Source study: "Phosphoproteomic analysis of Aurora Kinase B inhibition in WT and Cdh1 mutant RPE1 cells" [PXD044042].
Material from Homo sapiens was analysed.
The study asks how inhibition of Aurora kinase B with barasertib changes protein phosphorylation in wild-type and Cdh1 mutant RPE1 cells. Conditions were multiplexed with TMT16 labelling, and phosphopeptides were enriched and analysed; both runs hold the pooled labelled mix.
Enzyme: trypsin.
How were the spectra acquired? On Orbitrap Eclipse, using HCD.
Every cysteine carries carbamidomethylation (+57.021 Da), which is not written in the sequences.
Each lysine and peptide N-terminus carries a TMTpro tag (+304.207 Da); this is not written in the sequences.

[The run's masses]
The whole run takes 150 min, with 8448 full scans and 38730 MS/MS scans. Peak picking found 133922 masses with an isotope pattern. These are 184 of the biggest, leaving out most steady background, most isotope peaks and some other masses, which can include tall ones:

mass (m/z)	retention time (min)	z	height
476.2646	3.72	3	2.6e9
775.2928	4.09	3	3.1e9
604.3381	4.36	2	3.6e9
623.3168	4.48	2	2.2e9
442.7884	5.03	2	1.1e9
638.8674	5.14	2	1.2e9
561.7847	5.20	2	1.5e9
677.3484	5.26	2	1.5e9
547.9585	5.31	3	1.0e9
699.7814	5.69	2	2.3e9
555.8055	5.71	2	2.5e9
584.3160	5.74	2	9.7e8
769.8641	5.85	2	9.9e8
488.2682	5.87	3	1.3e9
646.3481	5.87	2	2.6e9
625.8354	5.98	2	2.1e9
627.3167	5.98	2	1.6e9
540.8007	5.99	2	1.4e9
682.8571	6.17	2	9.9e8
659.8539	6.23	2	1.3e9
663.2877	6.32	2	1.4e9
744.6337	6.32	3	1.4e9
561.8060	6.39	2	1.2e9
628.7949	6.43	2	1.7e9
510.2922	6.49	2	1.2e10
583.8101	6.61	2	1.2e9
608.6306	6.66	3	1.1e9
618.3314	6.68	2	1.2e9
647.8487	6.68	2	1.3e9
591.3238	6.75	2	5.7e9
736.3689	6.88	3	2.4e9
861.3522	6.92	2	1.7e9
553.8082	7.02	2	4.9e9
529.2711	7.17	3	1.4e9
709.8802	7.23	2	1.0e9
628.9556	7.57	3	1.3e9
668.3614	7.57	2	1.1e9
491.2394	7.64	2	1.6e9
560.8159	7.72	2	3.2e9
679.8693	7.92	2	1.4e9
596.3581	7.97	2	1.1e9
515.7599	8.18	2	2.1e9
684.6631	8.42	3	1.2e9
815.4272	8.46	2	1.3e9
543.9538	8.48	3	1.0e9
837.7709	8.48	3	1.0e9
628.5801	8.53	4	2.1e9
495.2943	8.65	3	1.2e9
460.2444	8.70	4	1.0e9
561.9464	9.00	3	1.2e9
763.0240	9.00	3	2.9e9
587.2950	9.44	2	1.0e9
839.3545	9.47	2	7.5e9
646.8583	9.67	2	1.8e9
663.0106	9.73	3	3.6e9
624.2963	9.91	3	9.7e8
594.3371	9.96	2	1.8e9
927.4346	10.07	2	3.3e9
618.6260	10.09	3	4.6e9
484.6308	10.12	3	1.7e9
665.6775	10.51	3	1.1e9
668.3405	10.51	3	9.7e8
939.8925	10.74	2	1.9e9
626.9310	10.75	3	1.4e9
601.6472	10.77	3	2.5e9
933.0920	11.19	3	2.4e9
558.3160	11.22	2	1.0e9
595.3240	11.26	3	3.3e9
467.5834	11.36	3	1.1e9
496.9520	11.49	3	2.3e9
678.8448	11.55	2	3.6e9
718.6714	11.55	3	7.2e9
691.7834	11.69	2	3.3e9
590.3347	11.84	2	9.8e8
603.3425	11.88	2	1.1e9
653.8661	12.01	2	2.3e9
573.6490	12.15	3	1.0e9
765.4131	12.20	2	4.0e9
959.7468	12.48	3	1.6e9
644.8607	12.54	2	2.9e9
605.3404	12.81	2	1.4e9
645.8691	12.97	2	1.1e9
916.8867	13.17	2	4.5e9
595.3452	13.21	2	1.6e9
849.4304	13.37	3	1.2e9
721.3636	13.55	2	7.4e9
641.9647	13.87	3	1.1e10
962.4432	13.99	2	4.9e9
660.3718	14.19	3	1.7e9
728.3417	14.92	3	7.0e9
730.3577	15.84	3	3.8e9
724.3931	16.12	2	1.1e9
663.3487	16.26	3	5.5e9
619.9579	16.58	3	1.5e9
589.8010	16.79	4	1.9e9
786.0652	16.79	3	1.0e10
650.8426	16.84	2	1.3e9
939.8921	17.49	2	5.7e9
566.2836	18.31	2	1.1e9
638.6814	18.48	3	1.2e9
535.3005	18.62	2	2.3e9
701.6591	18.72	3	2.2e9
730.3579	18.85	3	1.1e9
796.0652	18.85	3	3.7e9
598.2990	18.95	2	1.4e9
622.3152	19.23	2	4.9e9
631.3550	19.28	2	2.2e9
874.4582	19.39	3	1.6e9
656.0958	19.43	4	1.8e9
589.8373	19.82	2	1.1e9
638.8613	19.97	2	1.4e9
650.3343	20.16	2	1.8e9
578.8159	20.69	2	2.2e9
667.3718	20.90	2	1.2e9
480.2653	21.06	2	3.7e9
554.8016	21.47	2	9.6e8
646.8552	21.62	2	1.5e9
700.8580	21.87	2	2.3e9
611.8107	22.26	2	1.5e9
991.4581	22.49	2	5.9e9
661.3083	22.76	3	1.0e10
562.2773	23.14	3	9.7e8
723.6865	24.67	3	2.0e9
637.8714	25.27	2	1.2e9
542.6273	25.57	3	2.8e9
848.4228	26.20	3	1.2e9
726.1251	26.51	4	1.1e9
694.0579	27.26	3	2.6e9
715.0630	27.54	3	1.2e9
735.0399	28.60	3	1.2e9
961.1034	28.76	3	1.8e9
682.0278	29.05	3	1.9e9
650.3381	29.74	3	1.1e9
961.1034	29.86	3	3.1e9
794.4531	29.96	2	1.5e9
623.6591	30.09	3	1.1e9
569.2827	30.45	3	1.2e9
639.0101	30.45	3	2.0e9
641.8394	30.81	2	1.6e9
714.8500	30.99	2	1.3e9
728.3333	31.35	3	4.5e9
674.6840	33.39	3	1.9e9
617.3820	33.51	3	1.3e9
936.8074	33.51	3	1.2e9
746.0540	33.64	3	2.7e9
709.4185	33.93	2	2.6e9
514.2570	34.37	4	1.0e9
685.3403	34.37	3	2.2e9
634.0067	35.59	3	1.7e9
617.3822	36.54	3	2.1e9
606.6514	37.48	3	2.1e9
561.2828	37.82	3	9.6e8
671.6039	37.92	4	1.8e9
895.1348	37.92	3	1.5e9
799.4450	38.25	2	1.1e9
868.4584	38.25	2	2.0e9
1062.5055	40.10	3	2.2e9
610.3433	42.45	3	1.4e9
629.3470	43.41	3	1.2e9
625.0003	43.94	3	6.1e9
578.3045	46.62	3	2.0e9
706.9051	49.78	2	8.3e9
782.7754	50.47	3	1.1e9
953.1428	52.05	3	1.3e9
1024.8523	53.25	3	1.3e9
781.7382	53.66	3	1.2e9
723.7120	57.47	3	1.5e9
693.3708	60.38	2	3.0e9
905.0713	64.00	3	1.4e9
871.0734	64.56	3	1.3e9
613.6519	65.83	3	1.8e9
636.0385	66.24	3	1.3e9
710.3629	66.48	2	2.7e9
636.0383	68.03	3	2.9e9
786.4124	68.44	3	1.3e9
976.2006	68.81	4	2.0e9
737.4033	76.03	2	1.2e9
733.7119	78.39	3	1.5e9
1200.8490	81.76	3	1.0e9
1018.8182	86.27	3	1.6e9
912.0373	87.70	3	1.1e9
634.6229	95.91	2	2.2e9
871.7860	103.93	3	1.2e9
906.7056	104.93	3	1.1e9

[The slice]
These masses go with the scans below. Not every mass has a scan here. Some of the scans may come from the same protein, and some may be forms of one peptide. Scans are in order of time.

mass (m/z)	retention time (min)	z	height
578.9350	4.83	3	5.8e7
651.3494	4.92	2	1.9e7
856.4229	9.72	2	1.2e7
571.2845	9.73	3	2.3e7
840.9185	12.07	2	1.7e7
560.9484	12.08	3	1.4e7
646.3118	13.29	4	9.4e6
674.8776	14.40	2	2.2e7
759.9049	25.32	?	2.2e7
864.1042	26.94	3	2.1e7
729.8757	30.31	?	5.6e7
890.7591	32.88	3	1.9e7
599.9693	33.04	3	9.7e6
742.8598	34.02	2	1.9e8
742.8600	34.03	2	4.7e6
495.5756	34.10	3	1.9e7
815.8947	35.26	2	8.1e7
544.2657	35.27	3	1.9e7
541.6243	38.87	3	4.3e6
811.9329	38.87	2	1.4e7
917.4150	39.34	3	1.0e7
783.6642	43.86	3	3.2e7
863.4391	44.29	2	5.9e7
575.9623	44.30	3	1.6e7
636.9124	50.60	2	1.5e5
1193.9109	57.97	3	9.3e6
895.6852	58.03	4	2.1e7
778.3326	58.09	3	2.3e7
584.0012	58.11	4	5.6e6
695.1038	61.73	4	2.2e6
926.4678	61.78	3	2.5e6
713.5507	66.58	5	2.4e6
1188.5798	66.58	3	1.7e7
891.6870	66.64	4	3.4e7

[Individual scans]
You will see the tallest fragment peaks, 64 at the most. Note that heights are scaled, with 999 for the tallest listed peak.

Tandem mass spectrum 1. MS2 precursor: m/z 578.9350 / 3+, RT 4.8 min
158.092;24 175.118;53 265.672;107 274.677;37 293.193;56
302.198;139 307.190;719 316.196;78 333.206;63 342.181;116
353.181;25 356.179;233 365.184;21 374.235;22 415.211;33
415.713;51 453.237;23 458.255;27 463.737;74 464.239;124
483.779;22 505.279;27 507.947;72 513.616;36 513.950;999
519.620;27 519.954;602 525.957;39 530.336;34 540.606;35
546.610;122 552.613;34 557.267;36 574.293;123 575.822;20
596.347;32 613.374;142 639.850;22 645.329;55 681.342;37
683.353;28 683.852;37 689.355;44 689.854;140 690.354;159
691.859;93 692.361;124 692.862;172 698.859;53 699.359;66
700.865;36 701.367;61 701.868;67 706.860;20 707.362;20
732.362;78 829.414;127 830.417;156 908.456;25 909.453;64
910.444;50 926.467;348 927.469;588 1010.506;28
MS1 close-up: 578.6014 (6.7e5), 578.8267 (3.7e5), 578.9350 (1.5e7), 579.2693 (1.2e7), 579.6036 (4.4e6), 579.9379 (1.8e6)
Candidate: S[Phospho]RT[Phospho]PPSAPSQSR
P(correct): 99%
Protein: Serine/arginine repetitive matrix protein 2 (SRRM2, Q9UQ35)
Annotated peaks: y1-NH3 (158.092) | y1 (175.118) | b2-H3PO4 2+ (265.672) | int(PPSA) (353.181) | b3-H3PO4 2+ (356.179) | y8 2+ (415.211) | y9 2+ (463.737) | b2-H3PO4 (530.336) | y5-NH3 (557.267) | y5 (574.293) | y6 (645.329) | y7 (732.362) | y8 (829.414) | y9-H2O (908.456) | y9 (926.467)

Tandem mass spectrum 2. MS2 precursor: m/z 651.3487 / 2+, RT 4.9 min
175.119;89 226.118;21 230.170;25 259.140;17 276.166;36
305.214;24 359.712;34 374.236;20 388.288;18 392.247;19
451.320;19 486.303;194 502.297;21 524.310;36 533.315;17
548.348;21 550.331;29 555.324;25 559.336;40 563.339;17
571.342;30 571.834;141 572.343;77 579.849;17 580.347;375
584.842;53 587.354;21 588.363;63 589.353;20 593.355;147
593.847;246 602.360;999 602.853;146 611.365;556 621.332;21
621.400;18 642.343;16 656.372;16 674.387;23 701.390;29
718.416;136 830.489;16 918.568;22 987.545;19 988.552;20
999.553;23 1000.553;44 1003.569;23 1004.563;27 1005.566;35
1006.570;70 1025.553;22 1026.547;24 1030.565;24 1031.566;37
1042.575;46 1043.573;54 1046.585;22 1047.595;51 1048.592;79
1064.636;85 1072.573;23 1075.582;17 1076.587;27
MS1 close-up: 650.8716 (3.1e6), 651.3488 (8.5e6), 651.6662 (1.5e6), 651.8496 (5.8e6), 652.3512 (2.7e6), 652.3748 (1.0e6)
Candidate: SRTS[Phospho]PITR
P(correct): 95%
Protein: Serine/arginine repetitive matrix protein 2 (SRRM2, Q9UQ35)
Annotated peaks: y1 (175.119) | y2-NH3 (259.140) | y2 (276.166) | whole tag (305.214) | b4-H3PO4 2+ (359.712) | b1 (392.247) | y4 (486.303) | b2 (548.348) | y5-H3PO4 (555.324) | precursor-H3PO4 2+ (602.360) | a3 (621.400) | precursor-H2O 2+ (642.343) | y6-H3PO4 (656.372) | b4-H3PO4 (718.416)

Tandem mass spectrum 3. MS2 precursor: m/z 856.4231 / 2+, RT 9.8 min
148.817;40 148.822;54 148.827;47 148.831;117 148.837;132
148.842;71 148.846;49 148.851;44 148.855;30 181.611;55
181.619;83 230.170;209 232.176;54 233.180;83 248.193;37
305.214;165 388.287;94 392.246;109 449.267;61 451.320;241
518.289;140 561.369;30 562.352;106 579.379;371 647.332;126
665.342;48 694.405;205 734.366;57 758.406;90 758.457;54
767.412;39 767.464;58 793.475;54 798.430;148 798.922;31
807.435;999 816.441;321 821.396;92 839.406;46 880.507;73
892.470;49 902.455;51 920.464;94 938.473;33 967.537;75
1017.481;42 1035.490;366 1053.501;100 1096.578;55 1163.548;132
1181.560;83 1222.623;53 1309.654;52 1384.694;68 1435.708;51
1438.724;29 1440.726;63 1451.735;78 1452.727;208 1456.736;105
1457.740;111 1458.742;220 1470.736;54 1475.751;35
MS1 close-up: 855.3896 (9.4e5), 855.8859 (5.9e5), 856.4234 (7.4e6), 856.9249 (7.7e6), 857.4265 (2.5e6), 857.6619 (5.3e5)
Candidate: SGS[Phospho]ESSVDQK
P(correct): 98%
Protein: Serine/arginine repetitive matrix protein 2 (SRRM2, Q9UQ35)
Annotated peaks: whole tag (305.214) | b1 (392.246) | b2 (449.267) | y1 (451.320) | b3-H3PO4 (518.289) | y2-H2O (561.369) | y2-NH3 (562.352) | y2 (579.379) | b4-H3PO4 (647.332) | y3 (694.405) | b5-H3PO4 (734.366) | y4 (793.475) | precursor-H3PO4 2+ (807.435) | b6-H3PO4 (821.396) | y5 (880.507) | b7-H3PO4 (920.464) | y6 (967.537) | b8-H3PO4 (1035.490) | y7 (1096.578) | b9-H3PO4 (1163.548) | y9-H3PO4 (1222.623)

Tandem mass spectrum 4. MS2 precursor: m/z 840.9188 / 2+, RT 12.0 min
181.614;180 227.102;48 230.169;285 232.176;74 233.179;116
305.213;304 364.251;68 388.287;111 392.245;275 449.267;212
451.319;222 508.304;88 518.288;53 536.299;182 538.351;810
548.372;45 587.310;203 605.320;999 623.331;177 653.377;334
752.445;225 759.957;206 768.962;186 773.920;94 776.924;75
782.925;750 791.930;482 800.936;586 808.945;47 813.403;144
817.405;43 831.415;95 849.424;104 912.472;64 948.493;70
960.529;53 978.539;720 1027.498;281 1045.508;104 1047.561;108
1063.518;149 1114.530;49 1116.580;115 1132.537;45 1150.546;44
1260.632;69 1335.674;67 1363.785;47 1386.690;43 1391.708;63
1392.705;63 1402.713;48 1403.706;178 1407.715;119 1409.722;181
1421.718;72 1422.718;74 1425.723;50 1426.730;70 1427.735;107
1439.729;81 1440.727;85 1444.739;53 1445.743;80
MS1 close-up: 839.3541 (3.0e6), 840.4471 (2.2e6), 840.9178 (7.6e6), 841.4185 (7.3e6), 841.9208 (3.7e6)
Candidate: SGSS[Phospho]PEVDSK
P(correct): 99%
Protein: Serine/arginine repetitive matrix protein 2 (SRRM2, Q9UQ35)
Annotated peaks: int(PE) (227.102) | whole tag (305.213) | a1 (364.251) | b1 (392.245) | b2 (449.267) | y1 (451.319) | a3 (508.304) | b3-H2O (518.288) | b3 (536.299) | y2 (538.351) | b4-H3PO4 (605.320) | y3 (653.377) | y4 (752.445) | precursor-H3PO4 2+ (791.930) | b6-H3PO4 (831.415) | y6-H2O (960.529) | y6 (978.539) | b8-H3PO4 (1045.508) | y7-H3PO4 (1047.561) | b9-H3PO4 (1132.537)

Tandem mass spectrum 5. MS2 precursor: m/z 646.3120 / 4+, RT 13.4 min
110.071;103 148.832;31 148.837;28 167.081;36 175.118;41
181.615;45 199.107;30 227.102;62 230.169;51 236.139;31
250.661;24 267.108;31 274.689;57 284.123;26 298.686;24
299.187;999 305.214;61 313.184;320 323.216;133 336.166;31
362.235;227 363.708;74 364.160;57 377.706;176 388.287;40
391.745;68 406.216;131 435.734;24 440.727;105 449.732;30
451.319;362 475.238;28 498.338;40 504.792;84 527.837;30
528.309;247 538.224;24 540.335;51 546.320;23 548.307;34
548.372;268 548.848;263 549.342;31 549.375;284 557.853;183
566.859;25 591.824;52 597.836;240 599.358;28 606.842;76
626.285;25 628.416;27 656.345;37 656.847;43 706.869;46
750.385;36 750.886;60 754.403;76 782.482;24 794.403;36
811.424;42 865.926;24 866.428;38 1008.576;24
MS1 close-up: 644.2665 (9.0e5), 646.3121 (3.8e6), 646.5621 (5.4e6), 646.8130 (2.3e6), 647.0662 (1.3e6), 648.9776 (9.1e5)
Candidate: GPS[Phospho]PEGSSSTESSPEHPPK
P(correct): 99%
Protein: Serine/arginine repetitive matrix protein 2 (SRRM2, Q9UQ35)
Annotated peaks: imm. H (110.071) | y2 2+ (274.689) | int(PEG) (284.123) | whole tag (305.214) | y3 2+ (323.216) | b1 (362.235) | int(PEH) (364.160) | y4 2+ (391.745) | y1 (451.319) | y6 2+ (504.792) | b3-H3PO4 (528.309) | y7 2+ (548.307) | y2 (548.372) | y8 2+ (591.824) | b3 (626.285) | y9 2+ (656.345) | y9 2+ 13C (656.847) | y10 2+ (706.869) | y11 2+ (750.385) | y11 2+ 13C (750.886) | b5-H3PO4 (754.403) | y4 (782.482) | b6-H3PO4 (811.424) | y14 2+ (865.926) | y14 2+ 13C (866.428) | y6 (1008.576)

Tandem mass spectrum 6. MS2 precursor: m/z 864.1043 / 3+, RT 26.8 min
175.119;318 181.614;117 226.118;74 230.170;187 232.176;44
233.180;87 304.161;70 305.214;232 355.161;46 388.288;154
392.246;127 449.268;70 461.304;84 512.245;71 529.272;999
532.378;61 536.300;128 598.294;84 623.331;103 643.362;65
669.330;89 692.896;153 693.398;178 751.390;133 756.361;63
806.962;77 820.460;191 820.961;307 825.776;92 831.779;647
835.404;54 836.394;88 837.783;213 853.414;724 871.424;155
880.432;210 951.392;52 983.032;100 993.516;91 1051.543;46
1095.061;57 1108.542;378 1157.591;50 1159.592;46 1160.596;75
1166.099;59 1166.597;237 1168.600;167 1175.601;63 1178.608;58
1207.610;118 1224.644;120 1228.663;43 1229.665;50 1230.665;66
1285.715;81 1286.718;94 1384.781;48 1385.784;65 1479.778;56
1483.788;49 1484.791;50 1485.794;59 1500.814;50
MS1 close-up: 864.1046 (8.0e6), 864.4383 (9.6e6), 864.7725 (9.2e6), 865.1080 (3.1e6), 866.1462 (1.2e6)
Candidate: SGSSQELDVKPSAS[Phospho]PQER
P(correct): 99%
Protein: Serine/arginine repetitive matrix protein 2 (SRRM2, Q9UQ35)
Annotated peaks: y1 (175.119) | int(PQ) (226.118) | y2 (304.161) | whole tag (305.214) | int(PQE) (355.161) | b1 (392.246) | b2 (449.268) | y4-NH3 (512.245) | y4 (529.272) | int(VK) (532.378) | b3 (536.300) | y5-H3PO4 (598.294) | b4 (623.331) | y9-H3PO4 2+ (643.362) | y6-H3PO4 (669.330) | y10-H3PO4 2+ (692.896) | y10-H3PO4 2+ 13C (693.398) | b5 (751.390) | y7-H3PO4 (756.361) | b10 2+ (820.460) | b10 2+ 13C (820.961) | y8-H3PO4 (853.414) | b6 (880.432) | y8 (951.392) | b7 (993.516) | b8 (1108.542) | b9 (1207.610) | y9-H3PO4 (1285.715) | y9-H3PO4 13C (1286.718) | y10-H3PO4 (1384.781) | y10-H3PO4 13C (1385.784)

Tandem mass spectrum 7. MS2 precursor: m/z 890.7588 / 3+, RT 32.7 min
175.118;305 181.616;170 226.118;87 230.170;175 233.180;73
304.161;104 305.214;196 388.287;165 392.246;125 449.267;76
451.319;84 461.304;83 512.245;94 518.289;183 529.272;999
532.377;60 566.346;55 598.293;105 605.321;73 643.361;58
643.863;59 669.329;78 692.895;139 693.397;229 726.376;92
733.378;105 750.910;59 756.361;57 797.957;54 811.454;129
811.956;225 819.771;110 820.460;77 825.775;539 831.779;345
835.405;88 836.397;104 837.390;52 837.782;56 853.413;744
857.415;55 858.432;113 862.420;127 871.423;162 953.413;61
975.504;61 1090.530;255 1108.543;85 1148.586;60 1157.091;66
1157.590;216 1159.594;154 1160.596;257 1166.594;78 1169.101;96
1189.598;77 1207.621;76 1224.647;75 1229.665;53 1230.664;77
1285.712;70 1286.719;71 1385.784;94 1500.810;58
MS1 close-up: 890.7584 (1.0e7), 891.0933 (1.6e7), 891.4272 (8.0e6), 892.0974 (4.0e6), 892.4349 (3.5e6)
Against scan 6, this peptide measures about 79.96 Da heavier. Recurring here: scan 6's b1, b2, y1, y2 and y4.
Candidate: SGS[Phospho]SQELDVKPSAS[Phospho]PQER
P(correct): 80%
Other possibilities: SGSS[Phospho]QELDVKPSAS[Phospho]PQER (20%)
The doubt is over which residue is modified.
Protein: Serine/arginine repetitive matrix protein 2 (SRRM2, Q9UQ35)
Annotated peaks (top candidate): y1 (175.118) | int(PQ) (226.118) | y2 (304.161) | whole tag (305.214) | b1 (392.246) | b2 (449.267) | y4-NH3 (512.245) | b3-H3PO4 (518.289) | y4 (529.272) | int(VK) (532.377) | y5-H3PO4 (598.293) | b4-H3PO4 (605.321) | y9-H3PO4 2+ (643.361) | y9-H3PO4 2+ 13C (643.863) | y6-H3PO4 (669.329) | y10-H3PO4 2+ (692.895) | y10-H3PO4 2+ 13C (693.397) | b5-H3PO4 (733.378) | y7-H3PO4 (756.361) | b10-H3PO4 2+ (811.454) | b10-H3PO4 2+ 13C (811.956) | y8-H3PO4 (853.413) | b6-H3PO4 (862.420) | b7-H3PO4 (975.504) | b8-H3PO4 (1090.530) | b9-H3PO4 (1189.598) | y9-H3PO4 (1285.712) | y9-H3PO4 13C (1286.719)

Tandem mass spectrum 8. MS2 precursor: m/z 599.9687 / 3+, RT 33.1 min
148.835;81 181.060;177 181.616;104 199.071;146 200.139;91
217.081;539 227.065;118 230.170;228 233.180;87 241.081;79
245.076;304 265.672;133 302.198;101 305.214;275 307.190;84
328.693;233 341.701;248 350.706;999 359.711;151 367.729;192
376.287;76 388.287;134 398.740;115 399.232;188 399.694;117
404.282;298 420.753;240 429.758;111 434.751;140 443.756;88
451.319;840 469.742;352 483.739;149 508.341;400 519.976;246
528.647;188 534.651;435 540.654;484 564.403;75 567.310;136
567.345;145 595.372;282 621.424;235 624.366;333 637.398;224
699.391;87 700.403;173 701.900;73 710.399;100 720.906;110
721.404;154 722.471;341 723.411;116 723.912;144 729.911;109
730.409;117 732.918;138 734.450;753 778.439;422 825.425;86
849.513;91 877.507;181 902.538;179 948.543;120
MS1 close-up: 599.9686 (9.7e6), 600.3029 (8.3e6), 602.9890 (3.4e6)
Candidate: S[Phospho]RTS[Phospho]PAPWK
P(correct): 90%
Other possibilities: S[Phospho]RT[Phospho]SPAPWK (5%)
The doubt is over which residue is modified.
Protein: Serine/arginine repetitive matrix protein 2 (SRRM2, Q9UQ35)
Annotated peaks (top candidate): b2-H3PO4 2+ (265.672) | whole tag (305.214) | y3 2+ (367.729) | b4-H3PO4 2+ (399.694) | y1 (451.319) | b6-H3PO4 2+ (483.739) | precursor-H3PO4 3+ (567.310) | y2 (637.398) | y3 (734.450) | y5 (902.538)

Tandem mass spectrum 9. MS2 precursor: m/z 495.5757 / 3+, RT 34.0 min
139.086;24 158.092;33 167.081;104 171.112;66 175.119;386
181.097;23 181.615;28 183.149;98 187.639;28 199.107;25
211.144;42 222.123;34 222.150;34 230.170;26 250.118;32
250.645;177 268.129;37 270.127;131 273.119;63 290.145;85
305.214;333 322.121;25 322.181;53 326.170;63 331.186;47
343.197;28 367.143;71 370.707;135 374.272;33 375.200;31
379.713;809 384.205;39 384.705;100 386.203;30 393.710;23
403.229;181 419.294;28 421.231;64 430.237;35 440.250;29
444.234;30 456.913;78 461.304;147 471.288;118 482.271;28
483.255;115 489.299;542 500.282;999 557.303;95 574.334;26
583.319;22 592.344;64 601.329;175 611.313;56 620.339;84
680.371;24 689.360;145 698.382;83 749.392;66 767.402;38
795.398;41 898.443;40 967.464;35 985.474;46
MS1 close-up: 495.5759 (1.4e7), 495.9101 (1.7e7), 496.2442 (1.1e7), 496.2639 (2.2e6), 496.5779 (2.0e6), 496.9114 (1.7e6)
Candidate: PSMS[Phospho]PTPLDR
P(correct): 99%
Protein: Serine/arginine repetitive matrix protein 2 (SRRM2, Q9UQ35)
Annotated peaks: y1-NH3 (158.092) | int(PT-CO) (171.112) | y1 (175.119) | int(PT-H2O) (181.097) | int(PL-CO) (183.149) | int(PT) (199.107) | int(PL) (211.144) | y4 2+ (250.645) | y2-NH3 (273.119) | y2 (290.145) | whole tag (305.214) | int(PLD) (326.170) | a1 (374.272) | y7-H3PO4 2+ (384.205) | y3-NH3 (386.203) | y3 (403.229) | a2 (461.304) | b2-H2O (471.288) | y4-H2O (482.271) | y4-NH3 (483.255) | b2 (489.299) | y4 (500.282) | y5-H2O (583.319) | a3 (592.344) | y5 (601.329) | b3 (620.339) | y6-H2O (680.371) | b4-H3PO4 (689.360) | y6 (698.382) | y7-H3PO4 (767.402) | y8-H3PO4 (898.443) | y9-H3PO4 (985.474)

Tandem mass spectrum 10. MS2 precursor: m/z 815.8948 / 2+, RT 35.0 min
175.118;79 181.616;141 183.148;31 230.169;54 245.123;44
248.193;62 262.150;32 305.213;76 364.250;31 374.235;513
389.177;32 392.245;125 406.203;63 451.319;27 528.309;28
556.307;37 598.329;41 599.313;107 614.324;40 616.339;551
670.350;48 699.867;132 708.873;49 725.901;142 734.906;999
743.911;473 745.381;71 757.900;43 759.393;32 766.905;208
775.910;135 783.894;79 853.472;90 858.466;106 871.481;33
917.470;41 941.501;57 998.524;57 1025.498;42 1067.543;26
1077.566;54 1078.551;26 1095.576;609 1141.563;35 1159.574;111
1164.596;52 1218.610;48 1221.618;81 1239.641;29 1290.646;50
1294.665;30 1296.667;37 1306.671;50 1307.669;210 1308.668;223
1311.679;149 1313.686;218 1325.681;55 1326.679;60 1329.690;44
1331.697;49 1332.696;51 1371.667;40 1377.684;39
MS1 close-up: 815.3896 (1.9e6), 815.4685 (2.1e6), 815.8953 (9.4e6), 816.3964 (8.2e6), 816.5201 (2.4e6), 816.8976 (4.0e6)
Candidate: S[Phospho]PGM[Oxidation]LEPLGSSR
P(correct): 99%
Protein: Serine/arginine repetitive matrix protein 2 (SRRM2, Q9UQ35)
Annotated peaks: y1 (175.118) | y2-NH3 (245.123) | y2 (262.150) | whole tag (305.213) | y4-NH3 (389.177) | y4 (406.203) | b3-H3PO4 (528.309) | y6-H2O (598.329) | y6-NH3 (599.313) | y6 (616.339) | y7 (745.381) | precursor-H3PO4 2+ (766.905) | precursor-CH4SO 2+ (783.894) | y8 (858.466) | b6-H3PO4 (917.470) | y9-CH4SO (941.501) | y10-CH4SO (998.524) | y11-CH4SO (1095.576) | y11-H2O (1141.563) | y11 (1159.574) | b9-CH4SO (1218.610)

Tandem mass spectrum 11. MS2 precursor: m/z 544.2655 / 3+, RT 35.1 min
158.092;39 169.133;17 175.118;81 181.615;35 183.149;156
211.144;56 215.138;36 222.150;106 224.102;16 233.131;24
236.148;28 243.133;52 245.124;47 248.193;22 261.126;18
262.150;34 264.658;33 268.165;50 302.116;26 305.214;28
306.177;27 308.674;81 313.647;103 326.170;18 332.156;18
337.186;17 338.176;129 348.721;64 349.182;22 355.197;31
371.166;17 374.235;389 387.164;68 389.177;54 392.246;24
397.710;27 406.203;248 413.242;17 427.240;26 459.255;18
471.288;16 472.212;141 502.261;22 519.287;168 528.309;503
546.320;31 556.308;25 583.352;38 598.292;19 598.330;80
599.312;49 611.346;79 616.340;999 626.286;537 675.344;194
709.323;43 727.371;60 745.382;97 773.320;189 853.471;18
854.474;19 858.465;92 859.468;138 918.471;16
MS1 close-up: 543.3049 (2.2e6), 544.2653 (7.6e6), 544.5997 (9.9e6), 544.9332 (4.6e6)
The same neutral mass as scan 10, in a different charge state and at about the same time. Recurring here: scan 10's y1, y2, y4, y6, y7 and y8.
Candidate: S[Phospho]PGM[Oxidation]LEPLGSSR
P(correct): 99%
Protein: Serine/arginine repetitive matrix protein 2 (SRRM2, Q9UQ35)
Annotated peaks: y1-NH3 (158.092) | y1 (175.118) | int(PL-CO) (183.149) | int(PL) (211.144) | int(LE-CO) (215.138) | int(M[Oxidation]L-CO) (233.131) | int(LE) (243.133) | y2-NH3 (245.124) | int(M[Oxidation]L) (261.126) | y2 (262.150) | int(PLG) (268.165) | int(PGM[Oxidation]) (302.116) | whole tag (305.214) | y6 2+ (308.674) | y3-NH3 (332.156) | y3 (349.182) | int(PLGS) (355.197) | y4-NH3 (389.177) | y4 (406.203) | b2-H3PO4 (471.288) | b1 (472.212) | y5-NH3 (502.261) | y5 (519.287) | b3-H3PO4 (528.309) | a3 (598.292) | y6-H2O (598.330) | y6-NH3 (599.312) | y6 (616.340) | b3 (626.286) | b4-H3PO4 (675.344) | b4-CH4SO (709.323) | y7-H2O (727.371) | y7 (745.382) | b4 (773.320) | y8 (858.465)

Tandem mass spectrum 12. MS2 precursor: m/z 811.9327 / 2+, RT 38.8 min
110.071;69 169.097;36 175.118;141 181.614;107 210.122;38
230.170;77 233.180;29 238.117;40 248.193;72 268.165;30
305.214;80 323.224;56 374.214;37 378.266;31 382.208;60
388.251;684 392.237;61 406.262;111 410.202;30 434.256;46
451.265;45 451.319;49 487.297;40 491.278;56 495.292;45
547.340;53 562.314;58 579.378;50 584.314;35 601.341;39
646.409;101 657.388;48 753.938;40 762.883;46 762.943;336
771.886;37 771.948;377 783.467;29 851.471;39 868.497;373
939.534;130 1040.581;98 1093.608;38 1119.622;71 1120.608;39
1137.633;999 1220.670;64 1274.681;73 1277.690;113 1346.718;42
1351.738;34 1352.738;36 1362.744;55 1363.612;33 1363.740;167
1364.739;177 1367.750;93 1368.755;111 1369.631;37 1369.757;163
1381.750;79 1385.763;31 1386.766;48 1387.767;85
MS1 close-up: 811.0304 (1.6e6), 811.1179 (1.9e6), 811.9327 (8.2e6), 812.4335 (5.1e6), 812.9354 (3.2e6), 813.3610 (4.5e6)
Candidate: T[Phospho]PTAPAVNLAGAR
P(correct): 99%
Protein: Serine/arginine repetitive matrix protein 2 (SRRM2, Q9UQ35)
Annotated peaks: y1 (175.118) | int(PAV) (268.165) | whole tag (305.214) | y4 (374.214) | int(PAVN) (382.208) | y5 (487.297) | int(PAVNL) (495.292) | y6-NH3 (584.314) | y6 (601.341) | b4-H3PO4 (657.388) | precursor-H3PO4 2+ (762.943) | y9-NH3 (851.471) | y9 (868.497) | y10 (939.534) | y11 (1040.581) | y12-H2O (1119.622) | y12-NH3 (1120.608) | y12 (1137.633)

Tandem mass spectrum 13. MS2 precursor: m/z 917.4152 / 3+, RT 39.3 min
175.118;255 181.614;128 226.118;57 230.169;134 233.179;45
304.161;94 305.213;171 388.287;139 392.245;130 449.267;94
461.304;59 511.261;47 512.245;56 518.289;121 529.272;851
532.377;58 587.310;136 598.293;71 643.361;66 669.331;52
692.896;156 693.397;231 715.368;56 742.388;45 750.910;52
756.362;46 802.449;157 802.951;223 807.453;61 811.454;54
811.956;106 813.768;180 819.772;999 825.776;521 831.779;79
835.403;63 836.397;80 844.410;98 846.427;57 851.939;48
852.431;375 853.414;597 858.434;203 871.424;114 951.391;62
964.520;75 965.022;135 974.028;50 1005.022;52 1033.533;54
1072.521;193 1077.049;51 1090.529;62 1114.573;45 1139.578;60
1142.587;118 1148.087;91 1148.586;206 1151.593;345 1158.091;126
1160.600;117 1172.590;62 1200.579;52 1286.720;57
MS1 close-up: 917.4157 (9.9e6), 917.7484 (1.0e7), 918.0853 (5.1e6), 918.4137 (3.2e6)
Against scan 6, the neutral mass is about 159.93 Da heavier. Recurring here: scan 6's b1, b2, y1, y2, y4 and y8.
Candidate: SGS[Phospho]S[Phospho]QELDVKPSAS[Phospho]PQER
P(correct): 99%
Protein: Serine/arginine repetitive matrix protein 2 (SRRM2, Q9UQ35)
Annotated peaks: y1 (175.118) | y2 (304.161) | whole tag (305.213) | b1 (392.245) | b2 (449.267) | y4-H2O (511.261) | y4-NH3 (512.245) | b3-H3PO4 (518.289) | y4 (529.272) | y5-H3PO4 (598.293) | y9-H3PO4 2+ (643.361) | y6-H3PO4 (669.331) | y10-H3PO4 2+ (692.896) | y10-H3PO4 2+ 13C (693.397) | y7-H3PO4 (756.362) | y8-H3PO4 (853.414) | y8 (951.391)

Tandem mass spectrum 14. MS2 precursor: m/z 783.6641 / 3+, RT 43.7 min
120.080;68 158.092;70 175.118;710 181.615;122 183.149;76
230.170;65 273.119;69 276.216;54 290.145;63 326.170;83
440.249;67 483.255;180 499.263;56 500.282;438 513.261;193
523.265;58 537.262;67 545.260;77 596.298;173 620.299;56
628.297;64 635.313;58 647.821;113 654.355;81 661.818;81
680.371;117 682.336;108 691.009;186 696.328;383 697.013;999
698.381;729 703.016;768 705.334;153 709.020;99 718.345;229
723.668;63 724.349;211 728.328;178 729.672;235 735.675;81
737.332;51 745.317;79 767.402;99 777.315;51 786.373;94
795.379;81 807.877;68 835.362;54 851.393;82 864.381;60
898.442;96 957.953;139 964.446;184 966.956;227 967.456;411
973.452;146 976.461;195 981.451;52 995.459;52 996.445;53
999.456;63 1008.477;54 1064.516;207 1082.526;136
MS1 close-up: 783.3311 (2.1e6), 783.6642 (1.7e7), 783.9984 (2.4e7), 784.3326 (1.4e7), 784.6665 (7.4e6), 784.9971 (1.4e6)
Against scan 9, the neutral mass is about 864.27 Da heavier. The peaks in common include that scan's y1, y2, y4 and y6.
Candidate: M[Oxidation]S[Phospho]CFSRPSMS[Phospho]PTPLDR
P(correct): 60%
Other possibilities: M[Oxidation]SCFS[Phospho]RPSMS[Phospho]PTPLDR (25%)
The doubt is over which residue is modified.
Protein: Serine/arginine repetitive matrix protein 2 (SRRM2, Q9UQ35)
Annotated peaks (top candidate): imm. F (120.080) | y1-NH3 (158.092) | y1 (175.118) | y2-NH3 (273.119) | y2 (290.145) | int(PLD) (326.170) | y4-NH3 (483.255) | y4 (500.282) | b8-H3PO4 2+ (628.297) | y6-H2O (680.371) | y6 (698.381) | y7-H3PO4 (767.402) | b10-H3PO4 2+ (777.315) | y8-H3PO4 (898.442) | b14-H3PO4 2+ (981.451) | y10-H3PO4 (1082.526)

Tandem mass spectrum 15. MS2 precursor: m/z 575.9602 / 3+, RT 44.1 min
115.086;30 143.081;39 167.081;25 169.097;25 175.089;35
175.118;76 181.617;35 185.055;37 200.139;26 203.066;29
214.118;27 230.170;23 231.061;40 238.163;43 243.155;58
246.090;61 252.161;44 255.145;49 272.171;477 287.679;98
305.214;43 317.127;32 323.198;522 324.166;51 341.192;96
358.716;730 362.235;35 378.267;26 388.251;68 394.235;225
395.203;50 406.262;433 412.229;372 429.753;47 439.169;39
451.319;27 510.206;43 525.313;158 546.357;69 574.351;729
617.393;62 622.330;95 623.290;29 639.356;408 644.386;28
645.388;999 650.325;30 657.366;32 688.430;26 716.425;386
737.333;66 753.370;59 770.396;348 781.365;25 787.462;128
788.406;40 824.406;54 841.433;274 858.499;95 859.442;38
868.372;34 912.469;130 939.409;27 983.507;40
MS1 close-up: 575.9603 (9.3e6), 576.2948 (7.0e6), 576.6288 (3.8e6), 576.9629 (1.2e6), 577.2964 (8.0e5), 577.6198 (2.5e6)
Candidate: TPAAAAAMNLAS[Phospho]PR
P(correct): 99%
Protein: Serine/arginine repetitive matrix protein 2 (SRRM2, Q9UQ35)
Annotated peaks: int(AA-CO) (115.086) | int(AA) (143.081) | int(PA) (169.097) | y1 (175.118) | int(AAA) (214.118) | int(MN) (246.090) | y2-NH3 (255.145) | y2 (272.171) | whole tag (305.214) | int(AMN) (317.127) | y3-H3PO4 (341.192) | a1 (378.267) | b1 (406.262) | y4-H3PO4 (412.229) | y3 (439.169) | y4 (510.206) | y5-H3PO4 (525.313) | a3 (546.357) | b3 (574.351) | a4 (617.393) | y5 (623.290) | y6-H3PO4 (639.356) | b4 (645.388) | a5 (688.430) | b5 (716.425) | y6 (737.333) | y7-H3PO4 (770.396) | b6 (787.462) | y8-H3PO4 (841.433) | b7 (858.499) | y7 (868.372) | y9-H3PO4 (912.469) | y8 (939.409) | y10-H3PO4 (983.507)

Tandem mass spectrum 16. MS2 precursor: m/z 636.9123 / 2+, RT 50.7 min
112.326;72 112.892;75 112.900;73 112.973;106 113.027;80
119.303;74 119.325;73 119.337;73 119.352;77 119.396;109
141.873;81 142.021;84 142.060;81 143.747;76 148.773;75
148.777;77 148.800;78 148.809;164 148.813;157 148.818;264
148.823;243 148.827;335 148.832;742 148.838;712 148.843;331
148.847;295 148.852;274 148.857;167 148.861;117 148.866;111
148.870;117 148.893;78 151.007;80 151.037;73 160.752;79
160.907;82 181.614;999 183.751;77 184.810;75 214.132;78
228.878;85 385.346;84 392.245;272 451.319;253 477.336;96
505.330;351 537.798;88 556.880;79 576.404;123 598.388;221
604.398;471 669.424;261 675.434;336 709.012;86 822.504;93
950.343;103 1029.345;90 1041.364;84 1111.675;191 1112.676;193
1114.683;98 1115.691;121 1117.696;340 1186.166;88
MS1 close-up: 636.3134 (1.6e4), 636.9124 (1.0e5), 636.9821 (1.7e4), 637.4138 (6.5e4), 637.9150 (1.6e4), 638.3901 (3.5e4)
Candidate: no reliable match

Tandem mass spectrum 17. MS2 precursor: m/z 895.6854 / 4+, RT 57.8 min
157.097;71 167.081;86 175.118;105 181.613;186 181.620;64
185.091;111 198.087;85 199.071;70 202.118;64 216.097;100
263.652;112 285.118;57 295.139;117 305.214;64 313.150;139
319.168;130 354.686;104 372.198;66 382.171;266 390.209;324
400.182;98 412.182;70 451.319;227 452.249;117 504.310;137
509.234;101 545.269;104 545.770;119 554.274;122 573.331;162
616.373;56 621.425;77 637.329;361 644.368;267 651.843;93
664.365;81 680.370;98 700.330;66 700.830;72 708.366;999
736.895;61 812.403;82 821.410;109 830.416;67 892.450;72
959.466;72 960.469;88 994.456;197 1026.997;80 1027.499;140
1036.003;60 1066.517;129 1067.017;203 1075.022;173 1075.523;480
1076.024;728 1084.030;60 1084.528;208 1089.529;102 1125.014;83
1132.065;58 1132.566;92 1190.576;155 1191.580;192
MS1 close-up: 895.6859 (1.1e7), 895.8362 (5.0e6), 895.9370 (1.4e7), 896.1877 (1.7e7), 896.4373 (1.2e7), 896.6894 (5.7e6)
Candidate: M[Oxidation]GQAPSQSLLPPAQDQPRS[Phospho]PVPSAFSDQSR
P(correct): 75%
Other possibilities: M[Oxidation]GQAPSQS[Phospho]LLPPAQDQPRSPVPSAFSDQSR (15%)
The doubt is over which residue is modified.
Protein: Serine/arginine repetitive matrix protein 2 (SRRM2, Q9UQ35)
Annotated peaks (top candidate): y1 (175.118) | int(PSQ-H2O) (295.139) | whole tag (305.214) | int(PSQ) (313.150) | y3-H2O (372.198) | y3 (390.209) | int(PSQS) (400.182) | int(PAQD) (412.182) | b1 (452.249) | int(PPAQD) (509.234) | b3-CH4SO (573.331) | b3 (637.329) | b4-CH4SO (644.368) | a4 (680.370) | b4 (708.366) | b6 (892.450) | y9 (994.456) | y20-H3PO4 2+ (1075.022) | y10-H2O (1075.523) | b8-H2O (1089.529) | y11 (1190.576) | y11 13C (1191.580)

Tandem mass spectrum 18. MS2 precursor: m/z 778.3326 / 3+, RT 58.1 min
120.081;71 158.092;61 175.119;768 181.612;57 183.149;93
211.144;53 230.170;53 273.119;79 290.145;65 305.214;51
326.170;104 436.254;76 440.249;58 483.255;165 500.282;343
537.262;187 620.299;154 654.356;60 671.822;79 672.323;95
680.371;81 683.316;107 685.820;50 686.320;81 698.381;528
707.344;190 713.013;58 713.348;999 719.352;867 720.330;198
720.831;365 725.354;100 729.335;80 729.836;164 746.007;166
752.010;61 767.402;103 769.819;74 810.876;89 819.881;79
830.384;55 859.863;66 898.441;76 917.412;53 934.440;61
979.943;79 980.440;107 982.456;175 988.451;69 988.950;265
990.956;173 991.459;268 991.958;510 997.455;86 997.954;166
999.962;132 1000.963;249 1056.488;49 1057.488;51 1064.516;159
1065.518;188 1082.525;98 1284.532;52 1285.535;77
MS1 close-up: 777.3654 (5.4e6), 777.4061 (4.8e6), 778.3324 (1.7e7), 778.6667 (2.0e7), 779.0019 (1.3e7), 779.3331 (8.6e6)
Compared with scan 9, this peptide measures about 848.27 Da heavier. The peaks in common include that scan's y1, y2, y4 and y6.
Candidate: MSCFSRPS[Phospho]MS[Phospho]PTPLDR
P(correct): 95%
Protein: Serine/arginine repetitive matrix protein 2 (SRRM2, Q9UQ35)
Annotated peaks: imm. F (120.081) | y1-NH3 (158.092) | y1 (175.119) | y2-NH3 (273.119) | y2 (290.145) | whole tag (305.214) | int(PLD) (326.170) | b1 (436.254) | y4-NH3 (483.255) | y4 (500.282) | b6 2+ (537.262) | b8-H3PO4 2+ (620.299) | y6-H2O (680.371) | b3 (683.316) | b9-H3PO4 2+ (685.820) | b9-H3PO4 2+ 13C (686.320) | y6 (698.381) | y7-H3PO4 (767.402) | b4 (830.384) | y8-H3PO4 (898.441) | b5 (917.412) | b6-NH3 (1056.488) | b6-NH3 13C (1057.488)

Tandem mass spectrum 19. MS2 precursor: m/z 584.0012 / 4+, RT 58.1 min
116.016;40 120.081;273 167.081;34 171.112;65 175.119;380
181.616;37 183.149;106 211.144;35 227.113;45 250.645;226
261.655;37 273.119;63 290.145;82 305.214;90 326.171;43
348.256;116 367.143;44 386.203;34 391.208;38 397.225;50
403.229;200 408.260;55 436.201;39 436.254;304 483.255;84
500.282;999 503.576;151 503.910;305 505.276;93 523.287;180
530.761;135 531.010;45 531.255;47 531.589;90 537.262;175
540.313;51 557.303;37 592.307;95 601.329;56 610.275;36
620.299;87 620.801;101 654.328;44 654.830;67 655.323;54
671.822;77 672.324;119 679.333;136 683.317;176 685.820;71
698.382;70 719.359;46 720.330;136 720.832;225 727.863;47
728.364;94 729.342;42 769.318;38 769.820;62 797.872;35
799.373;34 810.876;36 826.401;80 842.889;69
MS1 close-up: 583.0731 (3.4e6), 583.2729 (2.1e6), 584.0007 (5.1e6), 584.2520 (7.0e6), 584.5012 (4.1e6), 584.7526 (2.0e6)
Same neutral mass as scan 18, at another charge and at about the same time. Recurring here: scan 18's b1, b3, b6 2+, y1, y2, y4 and y6.
Candidate: MSCFSRPS[Phospho]MS[Phospho]PTPLDR
P(correct): 90%
Other possibilities: MSCFS[Phospho]RPSMS[Phospho]PTPLDR (10%)
The doubt is over which residue is modified.
Protein: Serine/arginine repetitive matrix protein 2 (SRRM2, Q9UQ35)
Annotated peaks (top candidate): imm. F (120.081) | y1 (175.119) | int(PL-CO) (183.149) | int(PL) (211.144) | y4 2+ (250.645) | y2-NH3 (273.119) | y2 (290.145) | whole tag (305.214) | int(PLD) (326.171) | y3-NH3 (386.203) | int(FSR) (391.208) | y3 (403.229) | a1 (408.260) | b1 (436.254) | y4-NH3 (483.255) | y4 (500.282) | b2-H2O (505.276) | b2 (523.287) | b6 2+ (537.262) | y5 (601.329) | b8-H3PO4 2+ (620.299) | b8-H3PO4 2+ 13C (620.801) | a3 (655.323) | b3 (683.317) | b9-H3PO4 2+ (685.820) | y6 (698.382) | b10-H3PO4 2+ (769.318) | b10-H3PO4 2+ 13C (769.820)

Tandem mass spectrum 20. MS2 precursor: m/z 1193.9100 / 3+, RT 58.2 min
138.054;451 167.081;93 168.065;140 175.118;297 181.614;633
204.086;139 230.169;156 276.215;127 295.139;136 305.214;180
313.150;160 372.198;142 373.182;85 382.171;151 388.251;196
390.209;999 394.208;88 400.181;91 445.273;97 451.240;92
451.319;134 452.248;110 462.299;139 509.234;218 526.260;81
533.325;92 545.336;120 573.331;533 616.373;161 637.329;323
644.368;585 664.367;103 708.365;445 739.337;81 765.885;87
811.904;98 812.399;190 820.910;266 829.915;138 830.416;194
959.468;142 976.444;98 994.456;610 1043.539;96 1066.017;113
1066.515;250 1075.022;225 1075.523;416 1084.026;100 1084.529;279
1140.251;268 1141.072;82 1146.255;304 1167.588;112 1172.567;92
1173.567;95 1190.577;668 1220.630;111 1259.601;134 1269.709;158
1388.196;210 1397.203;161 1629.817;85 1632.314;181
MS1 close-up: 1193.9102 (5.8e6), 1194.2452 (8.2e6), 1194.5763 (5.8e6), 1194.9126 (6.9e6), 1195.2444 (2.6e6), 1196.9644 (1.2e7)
Candidate: M[Oxidation]GQAPSQSLLPPAQDQPRS[Phospho]PVPSAFSDQSR
P(correct): 65%
Other possibilities: M[Oxidation]GQAPS[Phospho]QSLLPPAQDQPRSPVPSAFSDQSR (20%); M[Oxidation]GQAPSQS[Phospho]LLPPAQDQPRSPVPSAFSDQSR (5%)
The doubt is over which residue is modified.
Protein: Serine/arginine repetitive matrix protein 2 (SRRM2, Q9UQ35)
Annotated peaks (top candidate): y1 (175.118) | int(PSQ-H2O) (295.139) | whole tag (305.214) | int(PSQ) (313.150) | y3-H2O (372.198) | y3-NH3 (373.182) | y3 (390.209) | int(PPAQ) (394.208) | int(PSQS) (400.181) | b2-CH4SO (445.273) | b1 (452.248) | int(PPAQD) (509.234) | b3-CH4SO (573.331) | b3 (637.329) | b4-CH4SO (644.368) | b4 (708.365) | y6 (739.337) | y15-H3PO4 2+ (820.910) | y9-H2O (976.444) | y9 (994.456) | b8-CH4SO (1043.539) | y20-H3PO4 2+ (1075.022) | y10-H2O (1075.523) | y11-H2O (1172.567) | y11-H2O 13C (1173.567) | y11 (1190.577) | b9 (1220.630) | y12-H3PO4 (1259.601) | b10-CH4SO (1269.709)

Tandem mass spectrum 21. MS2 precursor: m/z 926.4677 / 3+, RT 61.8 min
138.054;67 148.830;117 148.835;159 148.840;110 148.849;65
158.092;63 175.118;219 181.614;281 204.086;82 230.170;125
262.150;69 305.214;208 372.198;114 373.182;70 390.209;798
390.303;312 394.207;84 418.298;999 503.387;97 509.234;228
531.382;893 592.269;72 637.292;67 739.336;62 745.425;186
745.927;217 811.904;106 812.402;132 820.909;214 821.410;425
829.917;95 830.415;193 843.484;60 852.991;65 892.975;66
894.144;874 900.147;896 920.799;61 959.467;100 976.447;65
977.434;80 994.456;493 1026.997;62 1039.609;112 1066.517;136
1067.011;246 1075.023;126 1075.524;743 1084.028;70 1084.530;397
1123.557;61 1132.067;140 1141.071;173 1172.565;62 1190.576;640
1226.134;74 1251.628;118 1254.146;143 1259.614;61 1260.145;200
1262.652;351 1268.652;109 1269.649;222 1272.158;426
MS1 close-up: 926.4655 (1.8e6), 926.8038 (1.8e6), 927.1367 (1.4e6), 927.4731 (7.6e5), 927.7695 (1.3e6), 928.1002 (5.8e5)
Candidate: LLPPAQDQPRS[Phospho]PVPSAFSDQSR
P(correct): 99%
Protein: Serine/arginine repetitive matrix protein 2 (SRRM2, Q9UQ35)
Annotated peaks: y1-NH3 (158.092) | y1 (175.118) | y2 (262.150) | whole tag (305.214) | y3-H2O (372.198) | y3-NH3 (373.182) | y3 (390.209) | a1 (390.303) | int(PPAQ) (394.207) | b1 (418.298) | a2 (503.387) | int(PPAQD) (509.234) | b2 (531.382) | y5 (592.269) | int(PPAQDQ) (637.292) | y6 (739.336) | b11-H3PO4 2+ (745.425) | b11-H3PO4 2+ 13C (745.927) | y15-H3PO4 2+ (820.909) | b13-H3PO4 2+ (843.484) | precursor-NH3 3+ (920.799) | y9-H2O (976.447) | y9-NH3 (977.434) | y9 (994.456) | b7 (1039.609) | y20-H3PO4 2+ (1075.023) | y10-H2O (1075.524) | y11-H2O (1172.565) | y11 (1190.576)

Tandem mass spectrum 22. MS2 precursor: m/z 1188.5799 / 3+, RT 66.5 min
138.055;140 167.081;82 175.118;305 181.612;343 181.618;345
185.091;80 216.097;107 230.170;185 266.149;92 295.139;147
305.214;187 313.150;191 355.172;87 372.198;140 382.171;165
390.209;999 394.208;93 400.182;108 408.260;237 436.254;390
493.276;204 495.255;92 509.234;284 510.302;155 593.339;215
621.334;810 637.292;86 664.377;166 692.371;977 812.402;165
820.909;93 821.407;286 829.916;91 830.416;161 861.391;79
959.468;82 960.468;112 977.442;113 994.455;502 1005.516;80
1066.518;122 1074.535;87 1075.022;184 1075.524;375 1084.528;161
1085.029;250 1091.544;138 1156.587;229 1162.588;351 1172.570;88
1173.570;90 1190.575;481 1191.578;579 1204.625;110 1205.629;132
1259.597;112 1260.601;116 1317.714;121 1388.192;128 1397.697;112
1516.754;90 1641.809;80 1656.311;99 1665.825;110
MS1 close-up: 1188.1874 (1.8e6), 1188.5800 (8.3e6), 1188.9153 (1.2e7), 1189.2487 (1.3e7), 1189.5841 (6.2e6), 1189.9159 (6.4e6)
Against scan 21, the neutral mass is about 786.34 Da heavier. The peaks in common include scan 21's y1, y3, y9 and y11. Shifted by that mass: that scan's b1 to 1204.625 (b9 here), b2 to 1317.714 (b10 here).
Candidate: MGQAPSQSLLPPAQDQPRS[Phospho]PVPSAFSDQSR
P(correct): 90%
Protein: Serine/arginine repetitive matrix protein 2 (SRRM2, Q9UQ35)
Annotated peaks: int(PS-H2O) (167.081) | y1 (175.118) | int(PS) (185.091) | int(SQ) (216.097) | int(PPA) (266.149) | int(PSQ-H2O) (295.139) | whole tag (305.214) | int(PSQ) (313.150) | y3-H2O (372.198) | y3 (390.209) | int(PPAQ) (394.208) | int(PSQS) (400.182) | a1 (408.260) | b1 (436.254) | b2 (493.276) | int(PPAQD) (509.234) | a3 (593.339) | b3 (621.334) | int(PPAQDQ) (637.292) | a4 (664.377) | b4 (692.371) | y15-H3PO4 2+ (820.909) | y15-NH3 2+ (861.391) | y9 (994.455) | y20-H3PO4 2+ (1075.022) | y10-H2O (1075.524) | b8 (1091.544) | y11-H2O (1172.570) | y11-H2O 13C (1173.570) | y11 (1190.575) | y11 13C (1191.578) | b9 (1204.625) | b9 13C (1205.629) | y12-H3PO4 (1259.597) | y12-H3PO4 13C (1260.601) | b10 (1317.714)

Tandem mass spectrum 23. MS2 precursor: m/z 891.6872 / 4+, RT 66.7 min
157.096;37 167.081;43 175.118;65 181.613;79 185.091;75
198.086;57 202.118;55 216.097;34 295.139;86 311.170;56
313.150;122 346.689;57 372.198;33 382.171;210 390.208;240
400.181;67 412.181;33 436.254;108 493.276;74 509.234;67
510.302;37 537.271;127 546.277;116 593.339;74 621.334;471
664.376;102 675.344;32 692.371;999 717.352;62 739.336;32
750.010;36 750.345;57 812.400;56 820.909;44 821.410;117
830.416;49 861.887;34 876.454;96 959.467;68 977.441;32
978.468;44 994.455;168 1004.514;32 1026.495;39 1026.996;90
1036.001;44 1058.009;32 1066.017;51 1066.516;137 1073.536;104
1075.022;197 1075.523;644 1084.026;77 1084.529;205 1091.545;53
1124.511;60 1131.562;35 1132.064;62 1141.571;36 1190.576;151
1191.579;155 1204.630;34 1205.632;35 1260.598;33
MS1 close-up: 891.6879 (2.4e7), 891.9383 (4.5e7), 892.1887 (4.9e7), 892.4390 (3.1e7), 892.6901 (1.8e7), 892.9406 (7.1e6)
The same neutral mass as scan 22, at another charge and at about the same time. Recurring here: that scan's b3, b4, b8, b9, y1, y3, y9 and y11.
Candidate: MGQAPSQSLLPPAQDQPRS[Phospho]PVPSAFSDQSR
P(correct): 99%
Protein: Serine/arginine repetitive matrix protein 2 (SRRM2, Q9UQ35)
Annotated peaks: int(PS-CO) (157.096) | int(PS-H2O) (167.081) | y1 (175.118) | int(PS) (185.091) | int(SQ-H2O) (198.086) | int(SQ) (216.097) | int(PSQ-H2O) (295.139) | int(PSQ) (313.150) | y3-H2O (372.198) | y3 (390.208) | int(PSQS) (400.181) | int(PAQD) (412.181) | b1 (436.254) | b2 (493.276) | int(PPAQD) (509.234) | a3 (593.339) | b3 (621.334) | a4 (664.376) | b4-NH3 (675.344) | b4 (692.371) | y6 (739.336) | y15-H3PO4 2+ (820.909) | b6 (876.454) | y9 (994.455) | b7 (1004.514) | y19-H3PO4 2+ (1026.495) | y19-H3PO4 2+ 13C (1026.996) | b8-H2O (1073.536) | y20-H3PO4 2+ (1075.022) | y10-H2O (1075.523) | b8 (1091.545) | y21-H3PO4 2+ (1131.562) | y21-H3PO4 2+ 13C (1132.064) | y11 (1190.576) | y11 13C (1191.579) | b9 (1204.630) | b9 13C (1205.632)

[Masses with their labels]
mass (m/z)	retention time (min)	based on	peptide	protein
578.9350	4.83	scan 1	S[Phospho]RT[Phospho]PPSAPSQSR	SRRM2
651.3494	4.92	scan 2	SRTS[Phospho]PITR	SRRM2
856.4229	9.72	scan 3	SGS[Phospho]ESSVDQK	SRRM2
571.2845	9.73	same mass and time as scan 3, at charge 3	SGS[Phospho]ESSVDQK	SRRM2
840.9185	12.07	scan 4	SGSS[Phospho]PEVDSK	SRRM2
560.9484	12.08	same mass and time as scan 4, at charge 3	SGSS[Phospho]PEVDSK	SRRM2
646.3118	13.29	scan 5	GPS[Phospho]PEGSSSTESSPEHPPK	SRRM2
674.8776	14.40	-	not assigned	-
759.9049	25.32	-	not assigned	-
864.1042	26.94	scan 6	SGSSQELDVKPSAS[Phospho]PQER	SRRM2
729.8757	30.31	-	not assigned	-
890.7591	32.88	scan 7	SGS[Phospho]SQELDVKPSAS[Phospho]PQER (site uncertain)	SRRM2
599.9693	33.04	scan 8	S[Phospho]RTS[Phospho]PAPWK (site uncertain)	SRRM2
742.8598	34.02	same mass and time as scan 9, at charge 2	PSMS[Phospho]PTPLDR	SRRM2
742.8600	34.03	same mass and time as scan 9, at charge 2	PSMS[Phospho]PTPLDR	SRRM2
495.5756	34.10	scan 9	PSMS[Phospho]PTPLDR	SRRM2
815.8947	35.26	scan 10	S[Phospho]PGM[Oxidation]LEPLGSSR	SRRM2
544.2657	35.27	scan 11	S[Phospho]PGM[Oxidation]LEPLGSSR	SRRM2
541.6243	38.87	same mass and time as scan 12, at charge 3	T[Phospho]PTAPAVNLAGAR	SRRM2
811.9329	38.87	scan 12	T[Phospho]PTAPAVNLAGAR	SRRM2
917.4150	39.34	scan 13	SGS[Phospho]S[Phospho]QELDVKPSAS[Phospho]PQER	SRRM2
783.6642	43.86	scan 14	M[Oxidation]S[Phospho]CFSRPSMS[Phospho]PTPLDR (site uncertain)	SRRM2
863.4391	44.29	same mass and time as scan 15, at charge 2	TPAAAAAMNLAS[Phospho]PR	SRRM2
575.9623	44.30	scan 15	TPAAAAAMNLAS[Phospho]PR	SRRM2
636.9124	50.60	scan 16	not assigned	-
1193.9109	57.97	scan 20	M[Oxidation]GQAPSQSLLPPAQDQPRS[Phospho]PVPSAFSDQSR (site uncertain)	SRRM2
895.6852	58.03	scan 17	M[Oxidation]GQAPSQSLLPPAQDQPRS[Phospho]PVPSAFSDQSR (site uncertain)	SRRM2
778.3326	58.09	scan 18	MSCFSRPS[Phospho]MS[Phospho]PTPLDR	SRRM2
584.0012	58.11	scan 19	MSCFSRPS[Phospho]MS[Phospho]PTPLDR (site uncertain)	SRRM2
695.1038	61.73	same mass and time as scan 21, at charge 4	LLPPAQDQPRS[Phospho]PVPSAFSDQSR	SRRM2
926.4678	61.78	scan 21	LLPPAQDQPRS[Phospho]PVPSAFSDQSR	SRRM2
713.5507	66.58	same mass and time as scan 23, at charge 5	MGQAPSQSLLPPAQDQPRS[Phospho]PVPSAFSDQSR	SRRM2
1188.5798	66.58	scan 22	MGQAPSQSLLPPAQDQPRS[Phospho]PVPSAFSDQSR	SRRM2
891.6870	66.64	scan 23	MGQAPSQSLLPPAQDQPRS[Phospho]PVPSAFSDQSR	SRRM2

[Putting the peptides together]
- Scans 1, 2, 3, 4, 5, 6, 7, 8, 9, 10, 11, 12, 13, 14, 15, 17, 18, 19, 20, 21, 22 and 23: 14 peptides of Serine/arginine repetitive matrix protein 2 (SRRM2, Q9UQ35). These scans cover residues 1517-1526, 1539-1556, 1579-1588, 1646-1664, 1854-1862, 1972-1979, 2114-2129, 2132-2143, 2261-2274, 2289-2301, 2407-2418 and 2431-2460 of its 2752 residues.